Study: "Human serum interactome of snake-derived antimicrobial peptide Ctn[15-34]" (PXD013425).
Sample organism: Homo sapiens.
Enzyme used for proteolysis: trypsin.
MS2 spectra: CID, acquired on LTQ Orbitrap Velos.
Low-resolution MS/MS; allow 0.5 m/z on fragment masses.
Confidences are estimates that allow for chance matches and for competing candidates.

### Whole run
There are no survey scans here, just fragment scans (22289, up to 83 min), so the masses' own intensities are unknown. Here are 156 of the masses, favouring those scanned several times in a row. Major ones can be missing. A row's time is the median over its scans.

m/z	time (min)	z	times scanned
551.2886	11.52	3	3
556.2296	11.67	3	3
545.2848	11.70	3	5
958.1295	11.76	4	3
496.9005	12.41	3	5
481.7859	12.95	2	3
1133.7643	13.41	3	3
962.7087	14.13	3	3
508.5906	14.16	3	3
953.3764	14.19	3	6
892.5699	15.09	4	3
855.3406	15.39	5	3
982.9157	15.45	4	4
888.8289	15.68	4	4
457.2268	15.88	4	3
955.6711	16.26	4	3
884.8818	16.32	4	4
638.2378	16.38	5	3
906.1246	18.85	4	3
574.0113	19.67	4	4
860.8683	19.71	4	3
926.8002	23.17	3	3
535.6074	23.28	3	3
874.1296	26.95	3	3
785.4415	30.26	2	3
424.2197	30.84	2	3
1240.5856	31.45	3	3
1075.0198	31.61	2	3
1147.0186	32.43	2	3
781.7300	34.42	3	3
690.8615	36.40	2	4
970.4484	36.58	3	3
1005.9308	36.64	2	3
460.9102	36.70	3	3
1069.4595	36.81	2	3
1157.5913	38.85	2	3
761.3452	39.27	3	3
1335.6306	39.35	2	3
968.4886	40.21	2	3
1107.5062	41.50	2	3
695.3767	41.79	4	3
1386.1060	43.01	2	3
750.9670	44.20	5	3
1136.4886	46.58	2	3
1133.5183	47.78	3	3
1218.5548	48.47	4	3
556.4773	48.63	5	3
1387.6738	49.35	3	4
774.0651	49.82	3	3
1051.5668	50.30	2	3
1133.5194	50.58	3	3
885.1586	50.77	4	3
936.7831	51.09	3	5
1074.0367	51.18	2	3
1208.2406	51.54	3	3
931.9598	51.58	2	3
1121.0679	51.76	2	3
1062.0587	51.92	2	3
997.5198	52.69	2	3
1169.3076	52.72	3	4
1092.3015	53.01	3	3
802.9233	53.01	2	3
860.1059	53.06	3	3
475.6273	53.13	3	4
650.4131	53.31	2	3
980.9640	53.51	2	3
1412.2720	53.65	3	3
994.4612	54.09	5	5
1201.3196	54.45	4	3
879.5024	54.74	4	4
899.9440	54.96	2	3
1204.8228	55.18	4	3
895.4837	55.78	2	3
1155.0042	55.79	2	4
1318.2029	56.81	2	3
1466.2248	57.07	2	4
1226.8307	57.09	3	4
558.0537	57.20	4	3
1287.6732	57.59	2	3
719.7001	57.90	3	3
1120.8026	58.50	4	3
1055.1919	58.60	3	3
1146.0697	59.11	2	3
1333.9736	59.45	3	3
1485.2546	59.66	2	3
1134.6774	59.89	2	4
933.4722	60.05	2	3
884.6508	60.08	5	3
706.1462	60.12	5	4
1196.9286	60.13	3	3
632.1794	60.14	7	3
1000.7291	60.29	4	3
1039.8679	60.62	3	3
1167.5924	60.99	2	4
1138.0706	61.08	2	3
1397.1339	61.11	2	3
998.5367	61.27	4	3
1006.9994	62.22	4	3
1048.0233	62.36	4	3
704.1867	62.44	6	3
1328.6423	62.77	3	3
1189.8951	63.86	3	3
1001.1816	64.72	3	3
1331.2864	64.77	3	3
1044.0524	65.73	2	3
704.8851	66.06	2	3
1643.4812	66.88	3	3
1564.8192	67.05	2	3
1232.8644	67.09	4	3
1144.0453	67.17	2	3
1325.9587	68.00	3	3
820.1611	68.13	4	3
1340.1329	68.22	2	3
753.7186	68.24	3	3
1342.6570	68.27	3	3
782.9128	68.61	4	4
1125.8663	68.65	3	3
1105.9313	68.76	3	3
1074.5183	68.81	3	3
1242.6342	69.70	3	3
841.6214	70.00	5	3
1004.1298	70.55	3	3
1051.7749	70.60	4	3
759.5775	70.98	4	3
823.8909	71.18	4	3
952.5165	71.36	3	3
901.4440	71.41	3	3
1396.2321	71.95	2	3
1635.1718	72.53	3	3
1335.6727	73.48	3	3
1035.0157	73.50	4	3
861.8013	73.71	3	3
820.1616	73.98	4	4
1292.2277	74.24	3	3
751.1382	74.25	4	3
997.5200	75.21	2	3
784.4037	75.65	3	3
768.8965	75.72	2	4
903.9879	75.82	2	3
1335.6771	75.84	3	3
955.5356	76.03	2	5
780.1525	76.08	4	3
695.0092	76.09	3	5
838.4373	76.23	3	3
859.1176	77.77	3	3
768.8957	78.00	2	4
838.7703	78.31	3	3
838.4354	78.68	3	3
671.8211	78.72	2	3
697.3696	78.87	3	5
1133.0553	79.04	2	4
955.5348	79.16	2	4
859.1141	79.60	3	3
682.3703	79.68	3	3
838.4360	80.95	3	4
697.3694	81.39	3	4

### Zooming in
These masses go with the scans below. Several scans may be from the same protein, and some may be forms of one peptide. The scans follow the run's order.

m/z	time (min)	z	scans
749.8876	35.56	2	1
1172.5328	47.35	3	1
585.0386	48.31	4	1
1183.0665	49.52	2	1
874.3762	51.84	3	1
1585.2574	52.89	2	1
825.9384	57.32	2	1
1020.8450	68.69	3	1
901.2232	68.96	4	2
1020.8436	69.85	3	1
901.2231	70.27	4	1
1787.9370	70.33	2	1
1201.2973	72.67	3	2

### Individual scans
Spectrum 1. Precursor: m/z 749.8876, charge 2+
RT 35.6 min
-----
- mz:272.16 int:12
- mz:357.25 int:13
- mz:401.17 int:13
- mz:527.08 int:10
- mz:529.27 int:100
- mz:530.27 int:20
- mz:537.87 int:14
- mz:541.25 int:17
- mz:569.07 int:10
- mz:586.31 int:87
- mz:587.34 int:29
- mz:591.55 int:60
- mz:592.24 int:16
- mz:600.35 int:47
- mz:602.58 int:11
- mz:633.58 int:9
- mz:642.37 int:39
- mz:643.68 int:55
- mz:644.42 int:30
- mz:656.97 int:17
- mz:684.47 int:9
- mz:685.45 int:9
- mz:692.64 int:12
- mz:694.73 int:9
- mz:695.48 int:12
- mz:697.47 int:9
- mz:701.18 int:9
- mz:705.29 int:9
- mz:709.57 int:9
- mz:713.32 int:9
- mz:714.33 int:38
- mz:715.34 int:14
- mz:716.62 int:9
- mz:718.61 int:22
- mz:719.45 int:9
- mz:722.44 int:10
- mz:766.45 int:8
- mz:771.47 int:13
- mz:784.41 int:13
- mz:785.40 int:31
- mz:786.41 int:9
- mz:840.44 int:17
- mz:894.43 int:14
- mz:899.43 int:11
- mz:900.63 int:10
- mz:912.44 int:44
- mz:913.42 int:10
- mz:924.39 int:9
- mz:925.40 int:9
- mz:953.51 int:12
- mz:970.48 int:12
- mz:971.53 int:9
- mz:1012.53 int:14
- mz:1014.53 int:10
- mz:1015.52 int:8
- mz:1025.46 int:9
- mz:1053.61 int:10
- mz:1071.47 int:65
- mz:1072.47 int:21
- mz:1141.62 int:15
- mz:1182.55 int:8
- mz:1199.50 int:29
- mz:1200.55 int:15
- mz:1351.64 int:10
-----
Best match: WLQGS[Formyl]QELPREK (prob. 80%); alternatively something else (prob. 20%)
Interpreted peaks: a2 (272.16); y4 (529.27); y4 isotope (530.27); y10^2 or b5 (600.35); y5 (642.37); y11^2 (656.97); y6 (771.47); y7 (899.43); b8-17 (953.51); b8 (970.48); b8 isotope (971.53); y8 (1014.53); y8 isotope (1015.52); y9 (1071.47); y9 isotope (1072.47); y10-17 (1182.55); y10 (1199.50); y10 isotope (1200.55)

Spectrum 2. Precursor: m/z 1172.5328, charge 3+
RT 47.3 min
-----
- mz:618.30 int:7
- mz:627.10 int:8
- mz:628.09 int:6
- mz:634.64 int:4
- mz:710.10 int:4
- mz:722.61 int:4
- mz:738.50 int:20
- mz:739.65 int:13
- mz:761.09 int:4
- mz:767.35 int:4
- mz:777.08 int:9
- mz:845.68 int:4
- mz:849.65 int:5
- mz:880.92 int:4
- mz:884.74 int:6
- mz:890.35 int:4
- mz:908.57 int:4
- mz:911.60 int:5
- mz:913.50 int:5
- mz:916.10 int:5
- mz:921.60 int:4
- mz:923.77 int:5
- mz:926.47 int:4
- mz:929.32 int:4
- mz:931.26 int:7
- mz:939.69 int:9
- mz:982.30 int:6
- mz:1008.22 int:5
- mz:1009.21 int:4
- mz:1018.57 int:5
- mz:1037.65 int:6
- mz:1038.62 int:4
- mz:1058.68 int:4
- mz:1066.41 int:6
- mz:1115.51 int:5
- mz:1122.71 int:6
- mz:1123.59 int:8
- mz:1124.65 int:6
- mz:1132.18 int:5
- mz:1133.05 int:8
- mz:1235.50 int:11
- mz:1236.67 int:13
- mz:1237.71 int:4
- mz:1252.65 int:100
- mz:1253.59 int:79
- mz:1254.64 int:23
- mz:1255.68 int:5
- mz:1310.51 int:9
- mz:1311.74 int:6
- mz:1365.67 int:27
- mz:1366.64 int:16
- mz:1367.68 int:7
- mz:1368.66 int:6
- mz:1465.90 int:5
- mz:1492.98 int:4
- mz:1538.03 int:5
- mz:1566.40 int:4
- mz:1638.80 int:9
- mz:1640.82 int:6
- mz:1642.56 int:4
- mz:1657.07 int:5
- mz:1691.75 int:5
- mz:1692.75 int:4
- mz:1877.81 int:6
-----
Best match: SAVQGPPERDLC[Carbamidomethyl]GC[Carbamidomethyl]YSVSSVLPGC[Carbamidomethyl]AEPWN[Deamidated]HGK (prob. 45%); alternatively SAVQ[Deamidated]GPPERDLC[Carbamidomethyl]GC[Carbamidomethyl]YSVSSVLPGC[Carbamidomethyl]AEPWNHGK (prob. 25%); alternatively SAVQGPPERDLC[Carbamidomethyl]GC[Carbamidomethyl]YSVSSVLPGC[Carbamidomethyl]AEPWNHGK as its M+1 isotope (prob. 5%); alternatively something else (prob. 25%)
Interpreted peaks for the leading candidate: a8 (738.50); y14^2 (777.08); y17^2 (913.50); b10 (1037.65); b10 isotope (1038.62); b21^2 (1132.18); y11-18 (1235.50); y11-17 (1236.67); y11-17 isotope (1237.71); b12 (1310.51); y13 (1465.90); b30^2 (1657.07)

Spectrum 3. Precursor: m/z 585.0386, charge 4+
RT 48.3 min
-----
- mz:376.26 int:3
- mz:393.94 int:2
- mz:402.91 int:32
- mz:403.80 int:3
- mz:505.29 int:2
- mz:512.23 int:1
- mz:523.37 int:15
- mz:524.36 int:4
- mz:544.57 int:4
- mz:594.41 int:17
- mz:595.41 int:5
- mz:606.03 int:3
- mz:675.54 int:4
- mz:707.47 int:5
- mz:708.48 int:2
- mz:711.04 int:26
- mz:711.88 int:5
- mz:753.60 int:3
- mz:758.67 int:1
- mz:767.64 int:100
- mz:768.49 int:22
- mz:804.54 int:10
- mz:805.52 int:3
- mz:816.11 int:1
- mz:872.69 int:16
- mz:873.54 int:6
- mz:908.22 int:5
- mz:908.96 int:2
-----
Best match: KGDTFSC[Carbamidomethyl]MVGHEALPLAFTQK (prob. 90%)
Interpreted peaks: y3 (376.26); y7^2 (402.91); y4 (523.37); y4 isotope (524.36); y5 (594.41); y5 isotope (595.41); b12^2 (675.54); y6 (707.47); y6 isotope (708.48); b13^2 (711.04); b14^2 (767.64); y7 (804.54); y7 isotope (805.52); b16^2 (872.69); b17^2 (908.22)

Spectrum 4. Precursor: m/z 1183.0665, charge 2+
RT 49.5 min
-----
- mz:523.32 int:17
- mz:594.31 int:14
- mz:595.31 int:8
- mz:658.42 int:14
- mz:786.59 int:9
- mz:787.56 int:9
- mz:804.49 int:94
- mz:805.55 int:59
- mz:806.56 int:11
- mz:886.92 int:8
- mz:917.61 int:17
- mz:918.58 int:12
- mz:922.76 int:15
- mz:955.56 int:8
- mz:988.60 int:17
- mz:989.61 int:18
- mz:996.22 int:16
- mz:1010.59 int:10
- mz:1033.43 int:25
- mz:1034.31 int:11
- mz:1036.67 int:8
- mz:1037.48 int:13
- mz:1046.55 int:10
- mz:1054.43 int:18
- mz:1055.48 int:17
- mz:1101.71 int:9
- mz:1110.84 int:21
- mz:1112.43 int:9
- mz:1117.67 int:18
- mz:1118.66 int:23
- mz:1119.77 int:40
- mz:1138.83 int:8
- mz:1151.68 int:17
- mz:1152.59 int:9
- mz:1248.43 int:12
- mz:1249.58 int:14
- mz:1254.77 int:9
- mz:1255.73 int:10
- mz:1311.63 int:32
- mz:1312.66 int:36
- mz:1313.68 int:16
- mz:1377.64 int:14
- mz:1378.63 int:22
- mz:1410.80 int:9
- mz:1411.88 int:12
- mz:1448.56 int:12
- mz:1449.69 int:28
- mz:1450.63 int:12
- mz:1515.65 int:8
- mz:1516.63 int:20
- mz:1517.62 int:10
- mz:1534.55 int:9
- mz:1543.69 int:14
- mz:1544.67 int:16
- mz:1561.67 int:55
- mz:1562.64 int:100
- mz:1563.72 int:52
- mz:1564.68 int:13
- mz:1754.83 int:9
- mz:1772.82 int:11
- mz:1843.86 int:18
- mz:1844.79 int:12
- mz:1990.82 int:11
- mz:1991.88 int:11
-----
Compared with scan 3, this peptide measures about 27.99 Da heavier. Recurring here: scan 3's y4, y5 and y7.
Best match: KGDTFS[Formyl]C[Carbamidomethyl]MVGHEALPLAFTQK (prob. 60%); alternatively KGDT[Formyl]FSC[Carbamidomethyl]MVGHEALPLAFTQK (prob. 20%); alternatively something else (prob. 20%)
Positional isomers that this scan does not fully resolve.
Interpreted peaks for the leading candidate: y4 (523.32); y5 (594.31); y7 (804.49); y7 isotope (805.55); y8 (917.61); y8 isotope (918.58); y9 (988.60); b9-18 (1036.67); b9-17 (1037.48); b9 (1054.43); y10 (1117.67); b11 (1248.43); y11 (1254.77); y12 (1311.63); b12 (1377.64); y13 (1410.80); b13 (1448.56); b14-18 (1543.69); b14-17 (1544.67); b14 (1561.67); b16-17 (1754.83)

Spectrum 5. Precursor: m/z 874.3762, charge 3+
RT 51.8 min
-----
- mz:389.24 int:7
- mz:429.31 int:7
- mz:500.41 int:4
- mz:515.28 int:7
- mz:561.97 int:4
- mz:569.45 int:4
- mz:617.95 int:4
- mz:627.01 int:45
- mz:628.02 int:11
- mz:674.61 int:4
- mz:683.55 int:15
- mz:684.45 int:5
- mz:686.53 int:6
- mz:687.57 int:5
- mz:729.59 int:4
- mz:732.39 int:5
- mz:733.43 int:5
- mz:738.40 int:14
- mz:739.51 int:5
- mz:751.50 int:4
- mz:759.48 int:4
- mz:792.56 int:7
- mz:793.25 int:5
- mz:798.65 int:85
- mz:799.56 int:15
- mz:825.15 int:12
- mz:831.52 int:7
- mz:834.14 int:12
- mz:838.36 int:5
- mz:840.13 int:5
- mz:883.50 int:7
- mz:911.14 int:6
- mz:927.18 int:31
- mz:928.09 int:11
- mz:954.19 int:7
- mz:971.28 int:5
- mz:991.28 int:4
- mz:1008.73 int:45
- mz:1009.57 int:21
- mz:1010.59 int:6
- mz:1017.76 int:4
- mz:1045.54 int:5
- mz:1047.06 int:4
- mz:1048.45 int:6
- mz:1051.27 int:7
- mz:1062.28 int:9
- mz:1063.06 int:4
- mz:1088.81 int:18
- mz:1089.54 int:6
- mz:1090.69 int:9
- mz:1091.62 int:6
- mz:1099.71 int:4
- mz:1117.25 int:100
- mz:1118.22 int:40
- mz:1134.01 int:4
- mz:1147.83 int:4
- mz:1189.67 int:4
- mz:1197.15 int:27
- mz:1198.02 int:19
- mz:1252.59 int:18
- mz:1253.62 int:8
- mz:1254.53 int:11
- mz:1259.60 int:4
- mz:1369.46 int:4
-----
Best match: DLC[Carbamidomethyl]GC[Carbamidomethyl]YSVS[Formyl]SVLPGC[Carbamidomethyl]AEPWNHGK (prob. 45%); alternatively DLC[Carbamidomethyl]GC[Carbamidomethyl]YSVSS[Formyl]VLPGC[Carbamidomethyl]AEPWNHGK (prob. 45%)
Positional isomers that this scan does not fully resolve.
Interpreted peaks for the leading candidate: b3 (389.24); y11^2 (627.01); y12^2 (683.55); y6 (738.40); y6 isotope (739.51); y21^3 (798.65); y15-18^2 (825.15); y15^2 (834.14); b7-18 (838.36); y16^2 (883.50); y17^2 (927.18); y18^2 (1008.73); y19^2 (1088.81); y20^2 (1117.25); y21^2 (1197.15); y11 (1252.59); b12 (1369.46)

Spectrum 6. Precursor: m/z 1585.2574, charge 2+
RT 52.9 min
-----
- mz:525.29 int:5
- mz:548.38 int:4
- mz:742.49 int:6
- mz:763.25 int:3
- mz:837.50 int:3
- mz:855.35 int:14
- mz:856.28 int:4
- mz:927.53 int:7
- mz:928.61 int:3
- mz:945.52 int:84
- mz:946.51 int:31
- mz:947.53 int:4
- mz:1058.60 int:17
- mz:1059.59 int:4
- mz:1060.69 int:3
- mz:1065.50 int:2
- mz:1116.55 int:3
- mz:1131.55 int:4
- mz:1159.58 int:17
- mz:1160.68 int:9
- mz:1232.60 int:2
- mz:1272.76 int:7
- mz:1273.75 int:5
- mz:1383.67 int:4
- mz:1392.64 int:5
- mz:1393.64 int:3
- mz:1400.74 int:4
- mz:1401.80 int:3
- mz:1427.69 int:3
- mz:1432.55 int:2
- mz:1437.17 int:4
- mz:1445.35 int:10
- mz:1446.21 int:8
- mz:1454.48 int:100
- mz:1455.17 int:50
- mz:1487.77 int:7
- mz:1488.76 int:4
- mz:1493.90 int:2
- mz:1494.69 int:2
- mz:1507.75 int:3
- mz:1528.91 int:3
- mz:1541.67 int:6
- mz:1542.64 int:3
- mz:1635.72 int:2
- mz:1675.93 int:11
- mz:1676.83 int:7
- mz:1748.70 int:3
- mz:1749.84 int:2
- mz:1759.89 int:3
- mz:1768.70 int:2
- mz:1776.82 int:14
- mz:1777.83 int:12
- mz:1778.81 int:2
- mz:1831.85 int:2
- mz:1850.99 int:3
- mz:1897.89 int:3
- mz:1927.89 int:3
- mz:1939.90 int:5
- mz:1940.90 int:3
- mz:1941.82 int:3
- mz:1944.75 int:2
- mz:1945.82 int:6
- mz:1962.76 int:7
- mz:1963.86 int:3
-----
Best match: NFPPSQDASGDLYTTSSQ[Deamidated]LTLPATQC[Carbamidomethyl]LAGK (prob. 45%); alternatively NFPPSQDASGDLYTTSSQLTLPATQC[Carbamidomethyl]LAGK as its M+1 isotope (prob. 30%); alternatively something else (prob. 25%)
The extra dalton could be deamidation or an isotope peak.
Interpreted peaks for the leading candidate: b5-18 (525.29); y5 (548.38); y9 (945.52); y9 isotope (946.51); y10 (1058.60); y10 isotope (1059.59); b11 (1116.55); y11 (1159.58); y11 isotope (1160.68); y12 (1272.76); y12 isotope (1273.75); y13-18 (1383.67); b13 (1392.64); b13 isotope (1393.64); y13 (1401.80); y28^2 (1454.48); y14 (1488.76); y17-18 (1759.89); b17 (1768.70); b18 (1897.89)

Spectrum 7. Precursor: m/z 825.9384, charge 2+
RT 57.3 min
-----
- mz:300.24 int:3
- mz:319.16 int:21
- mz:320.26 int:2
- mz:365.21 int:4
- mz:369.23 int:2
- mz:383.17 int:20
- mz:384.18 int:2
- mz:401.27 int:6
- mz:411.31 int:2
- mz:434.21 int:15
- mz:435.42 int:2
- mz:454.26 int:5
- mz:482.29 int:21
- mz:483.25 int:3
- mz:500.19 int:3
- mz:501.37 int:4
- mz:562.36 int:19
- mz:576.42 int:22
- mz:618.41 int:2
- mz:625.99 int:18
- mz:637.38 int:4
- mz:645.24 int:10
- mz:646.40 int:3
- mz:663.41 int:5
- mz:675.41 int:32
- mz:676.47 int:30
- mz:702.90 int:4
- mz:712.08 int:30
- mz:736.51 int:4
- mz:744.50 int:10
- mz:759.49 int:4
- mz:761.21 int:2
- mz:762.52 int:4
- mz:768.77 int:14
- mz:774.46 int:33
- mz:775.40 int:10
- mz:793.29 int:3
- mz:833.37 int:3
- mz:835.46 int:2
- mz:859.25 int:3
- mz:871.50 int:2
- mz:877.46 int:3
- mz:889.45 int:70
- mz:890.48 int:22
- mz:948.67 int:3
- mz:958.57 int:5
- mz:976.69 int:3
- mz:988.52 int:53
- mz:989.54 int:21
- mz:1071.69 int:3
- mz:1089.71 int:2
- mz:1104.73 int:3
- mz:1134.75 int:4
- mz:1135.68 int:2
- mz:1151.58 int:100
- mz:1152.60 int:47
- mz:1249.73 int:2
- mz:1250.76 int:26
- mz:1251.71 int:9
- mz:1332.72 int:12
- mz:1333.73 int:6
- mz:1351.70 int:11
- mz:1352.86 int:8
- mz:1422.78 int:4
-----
Best match: DLATVYVDVLKDSGR (prob. 99%)
Interpreted peaks: b3 (300.24); y3 (319.16); b4-18 (383.17); b4 (401.27); y4 (434.21); b5-18 (482.29); b5 (500.19); y5 (562.36); y10^2 (576.42); y11^2 (625.99); b6-18 (645.24); b6-18 isotope (646.40); b6 (663.41); y6 (675.41); y13^2 (712.08); b7-18 (744.50); b7 (762.52); y14^2 (768.77); y7 (774.46); y7 isotope (775.40); y8-18 (871.50); b8 (877.46); y8 (889.45); y8 isotope (890.48); b9-18 (958.57); y9 (988.52); y9 isotope (989.54); b10-18 (1071.69); b10 (1089.71); y10 (1151.58); y10 isotope (1152.60); y11 (1250.76); y11 isotope (1251.71); b12 (1332.72); y12 (1351.70); y12 isotope (1352.86); y13 (1422.78)

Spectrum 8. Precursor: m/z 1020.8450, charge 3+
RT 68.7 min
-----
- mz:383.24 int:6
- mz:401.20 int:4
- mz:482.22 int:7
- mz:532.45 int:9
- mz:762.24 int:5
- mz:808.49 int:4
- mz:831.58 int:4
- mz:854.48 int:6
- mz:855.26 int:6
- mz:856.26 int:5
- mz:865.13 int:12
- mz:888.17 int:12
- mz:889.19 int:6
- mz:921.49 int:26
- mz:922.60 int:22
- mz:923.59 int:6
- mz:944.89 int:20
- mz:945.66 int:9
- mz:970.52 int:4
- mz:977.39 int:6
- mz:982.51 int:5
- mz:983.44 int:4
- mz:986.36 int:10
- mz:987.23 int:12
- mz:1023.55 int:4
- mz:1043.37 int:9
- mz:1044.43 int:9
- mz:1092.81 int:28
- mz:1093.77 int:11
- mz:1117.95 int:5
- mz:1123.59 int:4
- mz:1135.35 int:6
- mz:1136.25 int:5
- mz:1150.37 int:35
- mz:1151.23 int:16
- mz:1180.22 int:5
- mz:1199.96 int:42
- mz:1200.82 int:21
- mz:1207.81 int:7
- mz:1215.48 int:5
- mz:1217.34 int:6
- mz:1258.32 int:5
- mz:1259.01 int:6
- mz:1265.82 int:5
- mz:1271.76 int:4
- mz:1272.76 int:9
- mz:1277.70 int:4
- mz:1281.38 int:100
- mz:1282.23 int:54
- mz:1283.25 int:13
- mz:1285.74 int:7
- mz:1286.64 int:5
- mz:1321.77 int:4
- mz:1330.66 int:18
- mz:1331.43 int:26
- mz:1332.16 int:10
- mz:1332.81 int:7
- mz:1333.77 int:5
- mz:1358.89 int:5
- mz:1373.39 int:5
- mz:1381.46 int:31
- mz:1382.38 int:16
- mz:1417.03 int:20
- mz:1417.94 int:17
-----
Against scan 7, this peptide measures about 1409.65 Da heavier. Shared peaks include scan 7's b4, b7 and b12. Shifted by that mass, divided by the ion's charge: that scan's y10^2 to 1281.38 (y23^2 here), y11^2 to 1330.66 (y24^2 here), y13^2 to 1417.03 (y26^2 here).
Best match: DLATVYVDVLKDS[Formyl]GRDYVSQFEGSALGK (prob. 80%); alternatively something else (prob. 20%)
Interpreted peaks: b4-18 (383.24); b4 (401.20); b5-18 (482.22); y6 (532.45); b7 (762.24); y8 (808.49); y16^2 (865.13); y25^3 (921.49); y26^3 (944.89); y18^2 (986.36); y10 (1023.55); y19^2 (1043.37); y20^2 (1092.81); y21^2 (1150.37); y22^2 (1199.96); y23^2 (1281.38); y12 (1285.74); y12 isotope (1286.64); y24^2 (1330.66); b12 (1332.81); b12 isotope (1333.77); y25^2 (1381.46); y26^2 (1417.03)

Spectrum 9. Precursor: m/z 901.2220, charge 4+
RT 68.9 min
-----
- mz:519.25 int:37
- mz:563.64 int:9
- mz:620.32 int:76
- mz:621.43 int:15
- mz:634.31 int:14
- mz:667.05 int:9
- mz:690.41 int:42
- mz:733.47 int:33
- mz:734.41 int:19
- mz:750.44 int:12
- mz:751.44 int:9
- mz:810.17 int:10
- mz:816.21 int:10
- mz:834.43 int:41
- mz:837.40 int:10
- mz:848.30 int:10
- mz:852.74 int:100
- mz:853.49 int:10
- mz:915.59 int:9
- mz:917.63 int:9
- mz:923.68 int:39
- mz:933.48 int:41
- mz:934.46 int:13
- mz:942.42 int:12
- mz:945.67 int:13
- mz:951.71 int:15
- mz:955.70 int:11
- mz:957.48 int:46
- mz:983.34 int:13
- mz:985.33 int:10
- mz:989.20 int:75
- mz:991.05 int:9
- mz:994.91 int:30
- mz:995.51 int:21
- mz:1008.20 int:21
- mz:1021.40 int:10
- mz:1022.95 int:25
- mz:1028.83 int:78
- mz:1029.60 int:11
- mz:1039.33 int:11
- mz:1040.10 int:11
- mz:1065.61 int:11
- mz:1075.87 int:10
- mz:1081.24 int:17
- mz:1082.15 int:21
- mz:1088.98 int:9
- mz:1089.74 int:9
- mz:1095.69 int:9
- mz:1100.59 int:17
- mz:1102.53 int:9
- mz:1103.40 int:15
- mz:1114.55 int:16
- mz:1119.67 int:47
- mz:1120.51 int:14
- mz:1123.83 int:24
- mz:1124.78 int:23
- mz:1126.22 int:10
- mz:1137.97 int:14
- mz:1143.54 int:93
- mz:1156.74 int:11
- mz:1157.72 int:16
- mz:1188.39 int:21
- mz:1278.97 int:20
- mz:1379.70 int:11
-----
Best match: S[Formyl]GNTFRPEVHLLPPPSEELALNELVTLTC[Carbamidomethyl]LAR (prob. 50%); alternatively SGNT[Formyl]FRPEVHLLPPPSEELALNELVTLTC[Carbamidomethyl]LAR (prob. 20%); alternatively [Formyl]-SGNTFRPEVHLLPPPSEELALNELVTLTC[Carbamidomethyl]LAR (prob. 10%); alternatively something else (prob. 20%)
Positional isomers that this scan does not fully resolve.
Interpreted peaks for the leading candidate: y4 (519.25); y5 (620.32); y5 isotope (621.43); b12^2 (690.41); y6 (733.47); y6 isotope (734.41); y7 (834.43); b23^3 (852.74); y8 (933.48); y8 isotope (934.46); b26^3 or y17-18^2 (957.48); b27^3 (994.91); b28^3 (1028.83); b20^2 (1100.59); b30^3 (1119.67); b31^3 (1143.54); b23^2 (1278.97); b12 (1379.70)

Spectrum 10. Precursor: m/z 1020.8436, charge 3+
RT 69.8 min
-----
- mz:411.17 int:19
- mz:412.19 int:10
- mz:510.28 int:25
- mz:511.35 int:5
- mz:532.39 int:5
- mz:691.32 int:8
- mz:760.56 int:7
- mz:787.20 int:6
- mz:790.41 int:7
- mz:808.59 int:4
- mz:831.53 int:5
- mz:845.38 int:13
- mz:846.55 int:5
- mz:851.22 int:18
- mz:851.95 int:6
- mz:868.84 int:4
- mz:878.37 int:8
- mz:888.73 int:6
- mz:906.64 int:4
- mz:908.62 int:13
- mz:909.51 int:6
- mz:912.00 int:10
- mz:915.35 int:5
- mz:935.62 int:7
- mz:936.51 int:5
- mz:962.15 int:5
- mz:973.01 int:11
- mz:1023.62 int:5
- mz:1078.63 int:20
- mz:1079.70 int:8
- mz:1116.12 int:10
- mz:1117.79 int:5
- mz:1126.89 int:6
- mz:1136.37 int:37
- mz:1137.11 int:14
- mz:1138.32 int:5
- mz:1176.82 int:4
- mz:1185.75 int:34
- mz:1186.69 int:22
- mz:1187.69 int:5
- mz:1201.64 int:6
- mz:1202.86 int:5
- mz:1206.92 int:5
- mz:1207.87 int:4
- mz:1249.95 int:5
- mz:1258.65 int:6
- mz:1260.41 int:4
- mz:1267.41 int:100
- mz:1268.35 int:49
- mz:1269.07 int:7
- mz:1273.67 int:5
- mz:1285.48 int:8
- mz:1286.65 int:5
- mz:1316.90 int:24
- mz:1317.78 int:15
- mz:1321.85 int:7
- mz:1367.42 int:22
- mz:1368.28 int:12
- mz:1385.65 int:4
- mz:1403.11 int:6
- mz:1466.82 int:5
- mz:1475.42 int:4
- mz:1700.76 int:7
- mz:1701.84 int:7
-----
Best match: [Formyl]-DLATVYVDVLKDSGRDYVSQFEGSALGK (prob. 75%); alternatively DLAT[Formyl]VYVDVLKDSGRDYVSQFEGSALGK (prob. 10%); alternatively something else (prob. 15%)
Positional isomers that this scan does not fully resolve.
Interpreted peaks for the leading candidate: b4-18 (411.17); b5-18 (510.28); b5-18 isotope (511.35); y6 (532.39); b6 (691.32); y8 (808.59); y23^3 (845.38); y16^2 (851.22); y24^3 (878.37); b16^2 (888.73); y17^2 (908.62); y25^3 (912.00); y26^3 (935.62); y10 (1023.62); y20^2 (1078.63); y21^2 (1136.37); y22^2 (1185.75); y23^2 (1267.41); y12 (1285.48); y12 isotope (1286.65); y24^2 (1316.90); y25^2 (1367.42); y16 (1700.76); y16 isotope (1701.84)

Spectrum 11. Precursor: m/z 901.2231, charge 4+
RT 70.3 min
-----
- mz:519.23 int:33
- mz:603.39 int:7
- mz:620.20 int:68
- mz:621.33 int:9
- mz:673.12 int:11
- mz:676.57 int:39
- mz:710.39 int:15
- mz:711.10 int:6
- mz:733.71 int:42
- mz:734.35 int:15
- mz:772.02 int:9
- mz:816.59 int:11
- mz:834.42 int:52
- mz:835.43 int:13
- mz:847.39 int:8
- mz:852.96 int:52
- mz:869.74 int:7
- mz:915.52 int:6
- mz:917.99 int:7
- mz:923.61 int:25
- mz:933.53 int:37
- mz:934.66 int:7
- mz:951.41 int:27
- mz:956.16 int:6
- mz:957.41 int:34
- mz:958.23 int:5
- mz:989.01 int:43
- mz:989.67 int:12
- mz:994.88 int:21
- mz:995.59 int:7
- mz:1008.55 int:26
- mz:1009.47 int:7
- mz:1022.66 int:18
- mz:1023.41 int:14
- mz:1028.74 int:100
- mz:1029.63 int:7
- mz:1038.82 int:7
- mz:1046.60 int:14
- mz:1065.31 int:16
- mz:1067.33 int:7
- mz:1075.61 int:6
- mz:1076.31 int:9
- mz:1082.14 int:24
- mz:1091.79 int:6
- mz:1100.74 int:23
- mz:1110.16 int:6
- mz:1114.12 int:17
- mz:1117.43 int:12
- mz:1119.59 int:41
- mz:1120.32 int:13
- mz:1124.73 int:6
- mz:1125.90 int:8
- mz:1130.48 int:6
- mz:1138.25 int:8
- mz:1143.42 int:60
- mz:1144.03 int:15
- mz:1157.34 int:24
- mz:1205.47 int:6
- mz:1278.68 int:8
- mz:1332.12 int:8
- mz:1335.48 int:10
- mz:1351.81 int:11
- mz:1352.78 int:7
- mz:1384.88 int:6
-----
Best match: SGNTFRPEVHLLPPPS[Formyl]EELALNELVTLTC[Carbamidomethyl]LAR (prob. 80%); alternatively something else (prob. 20%)
Interpreted peaks: y4 (519.23); y5 (620.20); y5 isotope (621.33); b12^2 (676.57); b19^3 (710.39); b20^3 (734.35); b21^3 (772.02); y7 (834.42); y7 isotope (835.43); b23^3 (852.96); y8-18 (915.52); y8 (933.53); y8 isotope (934.66); b26^3 (957.41); b27^3 (994.88); b18^2 (1008.55); b28^3 or y18^2 (1028.74); y9 (1046.60); b19^2 (1065.31); b20^2 (1100.74); b30^3 (1119.59); b31^3 (1143.42); b21^2 (1157.34); b23^2 (1278.68); b24^2 (1335.48); b12 (1351.81); b12 isotope (1352.78)

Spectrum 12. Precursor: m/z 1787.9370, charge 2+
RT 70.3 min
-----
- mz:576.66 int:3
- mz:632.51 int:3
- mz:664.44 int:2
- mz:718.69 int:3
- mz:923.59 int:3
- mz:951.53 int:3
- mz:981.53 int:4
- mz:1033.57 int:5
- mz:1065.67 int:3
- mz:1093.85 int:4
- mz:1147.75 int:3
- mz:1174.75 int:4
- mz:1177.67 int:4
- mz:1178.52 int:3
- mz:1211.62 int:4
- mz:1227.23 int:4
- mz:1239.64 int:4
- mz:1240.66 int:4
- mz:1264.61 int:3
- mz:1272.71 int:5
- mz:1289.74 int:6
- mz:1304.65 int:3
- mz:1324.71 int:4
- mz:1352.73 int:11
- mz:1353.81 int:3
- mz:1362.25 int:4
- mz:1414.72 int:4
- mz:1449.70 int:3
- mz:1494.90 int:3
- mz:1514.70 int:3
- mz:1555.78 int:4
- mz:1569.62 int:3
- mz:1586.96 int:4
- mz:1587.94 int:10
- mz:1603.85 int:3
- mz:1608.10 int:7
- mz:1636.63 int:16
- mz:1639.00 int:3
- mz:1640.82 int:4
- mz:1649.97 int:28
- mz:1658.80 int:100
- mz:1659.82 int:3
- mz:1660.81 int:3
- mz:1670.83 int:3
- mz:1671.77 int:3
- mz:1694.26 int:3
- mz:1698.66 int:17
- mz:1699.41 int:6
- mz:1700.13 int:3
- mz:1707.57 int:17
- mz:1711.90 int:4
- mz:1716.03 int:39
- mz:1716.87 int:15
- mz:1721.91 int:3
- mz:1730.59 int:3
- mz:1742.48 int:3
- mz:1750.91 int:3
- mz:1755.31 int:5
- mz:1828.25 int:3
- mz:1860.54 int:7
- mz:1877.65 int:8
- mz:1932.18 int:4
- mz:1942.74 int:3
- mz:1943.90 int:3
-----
Best match: SGN[Deamidated]TFRPEVHLLPPPSEELALNELVTLTC[Carbamidomethyl]LAR (prob. 85%); alternatively something else (prob. 15%)
Interpreted peaks: b6 (664.44); a11 (1211.62); b11 (1239.64); b11 isotope (1240.66); y11-17 (1272.71); y11 (1289.74); a12 (1324.71); b12 (1352.73); b12 isotope (1353.81); b13 (1449.70); y14 (1586.96); y28^2 (1608.10); y29^2 (1658.80); y15 (1716.03); y15 isotope (1716.87); y17 (1932.18)

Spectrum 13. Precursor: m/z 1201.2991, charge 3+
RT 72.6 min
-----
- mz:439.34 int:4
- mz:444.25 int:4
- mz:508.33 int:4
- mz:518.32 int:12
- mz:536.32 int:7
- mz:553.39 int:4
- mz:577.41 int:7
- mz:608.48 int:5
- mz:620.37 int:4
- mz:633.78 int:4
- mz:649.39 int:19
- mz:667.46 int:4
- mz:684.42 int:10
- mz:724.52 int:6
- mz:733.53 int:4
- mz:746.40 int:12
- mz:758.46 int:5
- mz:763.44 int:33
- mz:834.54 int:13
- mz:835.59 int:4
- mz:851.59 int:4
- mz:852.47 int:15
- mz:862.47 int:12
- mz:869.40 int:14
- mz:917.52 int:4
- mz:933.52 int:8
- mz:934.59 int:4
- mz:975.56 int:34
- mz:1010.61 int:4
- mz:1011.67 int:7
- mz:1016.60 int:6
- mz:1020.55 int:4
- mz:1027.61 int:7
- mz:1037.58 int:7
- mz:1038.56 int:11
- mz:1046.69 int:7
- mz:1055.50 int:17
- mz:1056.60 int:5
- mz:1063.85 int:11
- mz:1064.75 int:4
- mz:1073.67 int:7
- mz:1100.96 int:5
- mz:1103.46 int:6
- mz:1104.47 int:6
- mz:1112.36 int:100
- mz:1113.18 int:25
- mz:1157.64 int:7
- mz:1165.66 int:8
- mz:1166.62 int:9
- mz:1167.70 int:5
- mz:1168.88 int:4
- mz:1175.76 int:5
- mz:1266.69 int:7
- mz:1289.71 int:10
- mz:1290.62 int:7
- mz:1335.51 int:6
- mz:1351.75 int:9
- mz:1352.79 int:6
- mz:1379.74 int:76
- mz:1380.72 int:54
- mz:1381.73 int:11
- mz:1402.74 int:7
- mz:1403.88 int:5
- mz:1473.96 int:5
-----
Best match: S[Formyl]GNTFRPEVHLLPPPSEELALNELVTLTC[Carbamidomethyl]LAR (prob. 50%); alternatively [Formyl]-SGNTFRPEVHLLPPPSEELALNELVTLTC[Carbamidomethyl]LAR (prob. 20%); alternatively SGNT[Formyl]FRPEVHLLPPPSEELALNELVTLTC[Carbamidomethyl]LAR (prob. 20%); alternatively something else (prob. 10%)
Positional isomers that this scan does not fully resolve.
Interpreted peaks for the leading candidate: b10^2 (577.41); y5 (620.37); b11^2 (633.78); y6 (733.53); y7 (834.54); y7 isotope (835.59); b8 (917.52); y8 (933.52); y8 isotope (934.59); b9 (1016.60); y9 (1046.69); y19^2 (1063.85); y20^2 (1112.36); y10 (1175.76); b11 (1266.69); y11 (1289.71); y11 isotope (1290.62); a12 (1351.75); b12 (1379.74); b12 isotope (1380.72); y12 (1402.74); y12 isotope (1403.88); y13 (1473.96)

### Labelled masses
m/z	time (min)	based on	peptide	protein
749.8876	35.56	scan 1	WLQGS[Formyl]QELPREK (uncertain)	IGHA1 (or a close relative), if the peptide is right
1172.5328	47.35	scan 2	SAVQGPPERDLC[Carbamidomethyl]GC[Carbamidomethyl]YSVSSVLPGC[Carbamidomethyl]AEPWN[Deamidated]HGK (only a guess)	IGHA1, if the peptide is right
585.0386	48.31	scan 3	KGDTFSC[Carbamidomethyl]MVGHEALPLAFTQK	IGHA1
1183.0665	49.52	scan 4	KGDTFS[Formyl]C[Carbamidomethyl]MVGHEALPLAFTQK (site uncertain)	IGHA1
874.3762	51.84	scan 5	DLC[Carbamidomethyl]GC[Carbamidomethyl]YSVS[Formyl]SVLPGC[Carbamidomethyl]AEPWNHGK (site uncertain)	IGHA1
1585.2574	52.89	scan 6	NFPPSQDASGDLYTTSSQ[Deamidated]LTLPATQC[Carbamidomethyl]LAGK (only a guess)	IGHA1, if the peptide is right
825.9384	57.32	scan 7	DLATVYVDVLKDSGR	APOA1
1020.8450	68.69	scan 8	DLATVYVDVLKDS[Formyl]GRDYVSQFEGSALGK (uncertain)	APOA1, if the peptide is right
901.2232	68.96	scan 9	S[Formyl]GNTFRPEVHLLPPPSEELALNELVTLTC[Carbamidomethyl]LAR (only a guess)	IGHA1 (or a close relative), if the peptide is right
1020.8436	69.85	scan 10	[Formyl]-DLATVYVDVLKDSGRDYVSQFEGSALGK (site uncertain)	APOA1
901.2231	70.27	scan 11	SGNTFRPEVHLLPPPS[Formyl]EELALNELVTLTC[Carbamidomethyl]LAR (uncertain)	IGHA1 (or a close relative), if the peptide is right
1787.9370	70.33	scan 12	SGN[Deamidated]TFRPEVHLLPPPSEELALNELVTLTC[Carbamidomethyl]LAR	IGHA1 (or a close relative)
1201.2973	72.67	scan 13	S[Formyl]GNTFRPEVHLLPPPSEELALNELVTLTC[Carbamidomethyl]LAR (site uncertain)	IGHA1 (or a close relative)

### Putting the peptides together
- Scans 3, 4, 5, 12 and 13: 3 peptides of Immunoglobulin heavy constant alpha 1 (IGHA1, P01876). These scans cover residues 178-200, 222-253 and 307-327 of its 398 residues. 1 of the peptides could also come from a close relative. Scans 1, 2, 6, 9 and 11 may belong here too.
- Scans 7 and 10: 2 peptides of Apolipoprotein A-I (APOA1, P02647). These scans cover residues 37-64 of its 267 residues. Scan 8 may belong here too.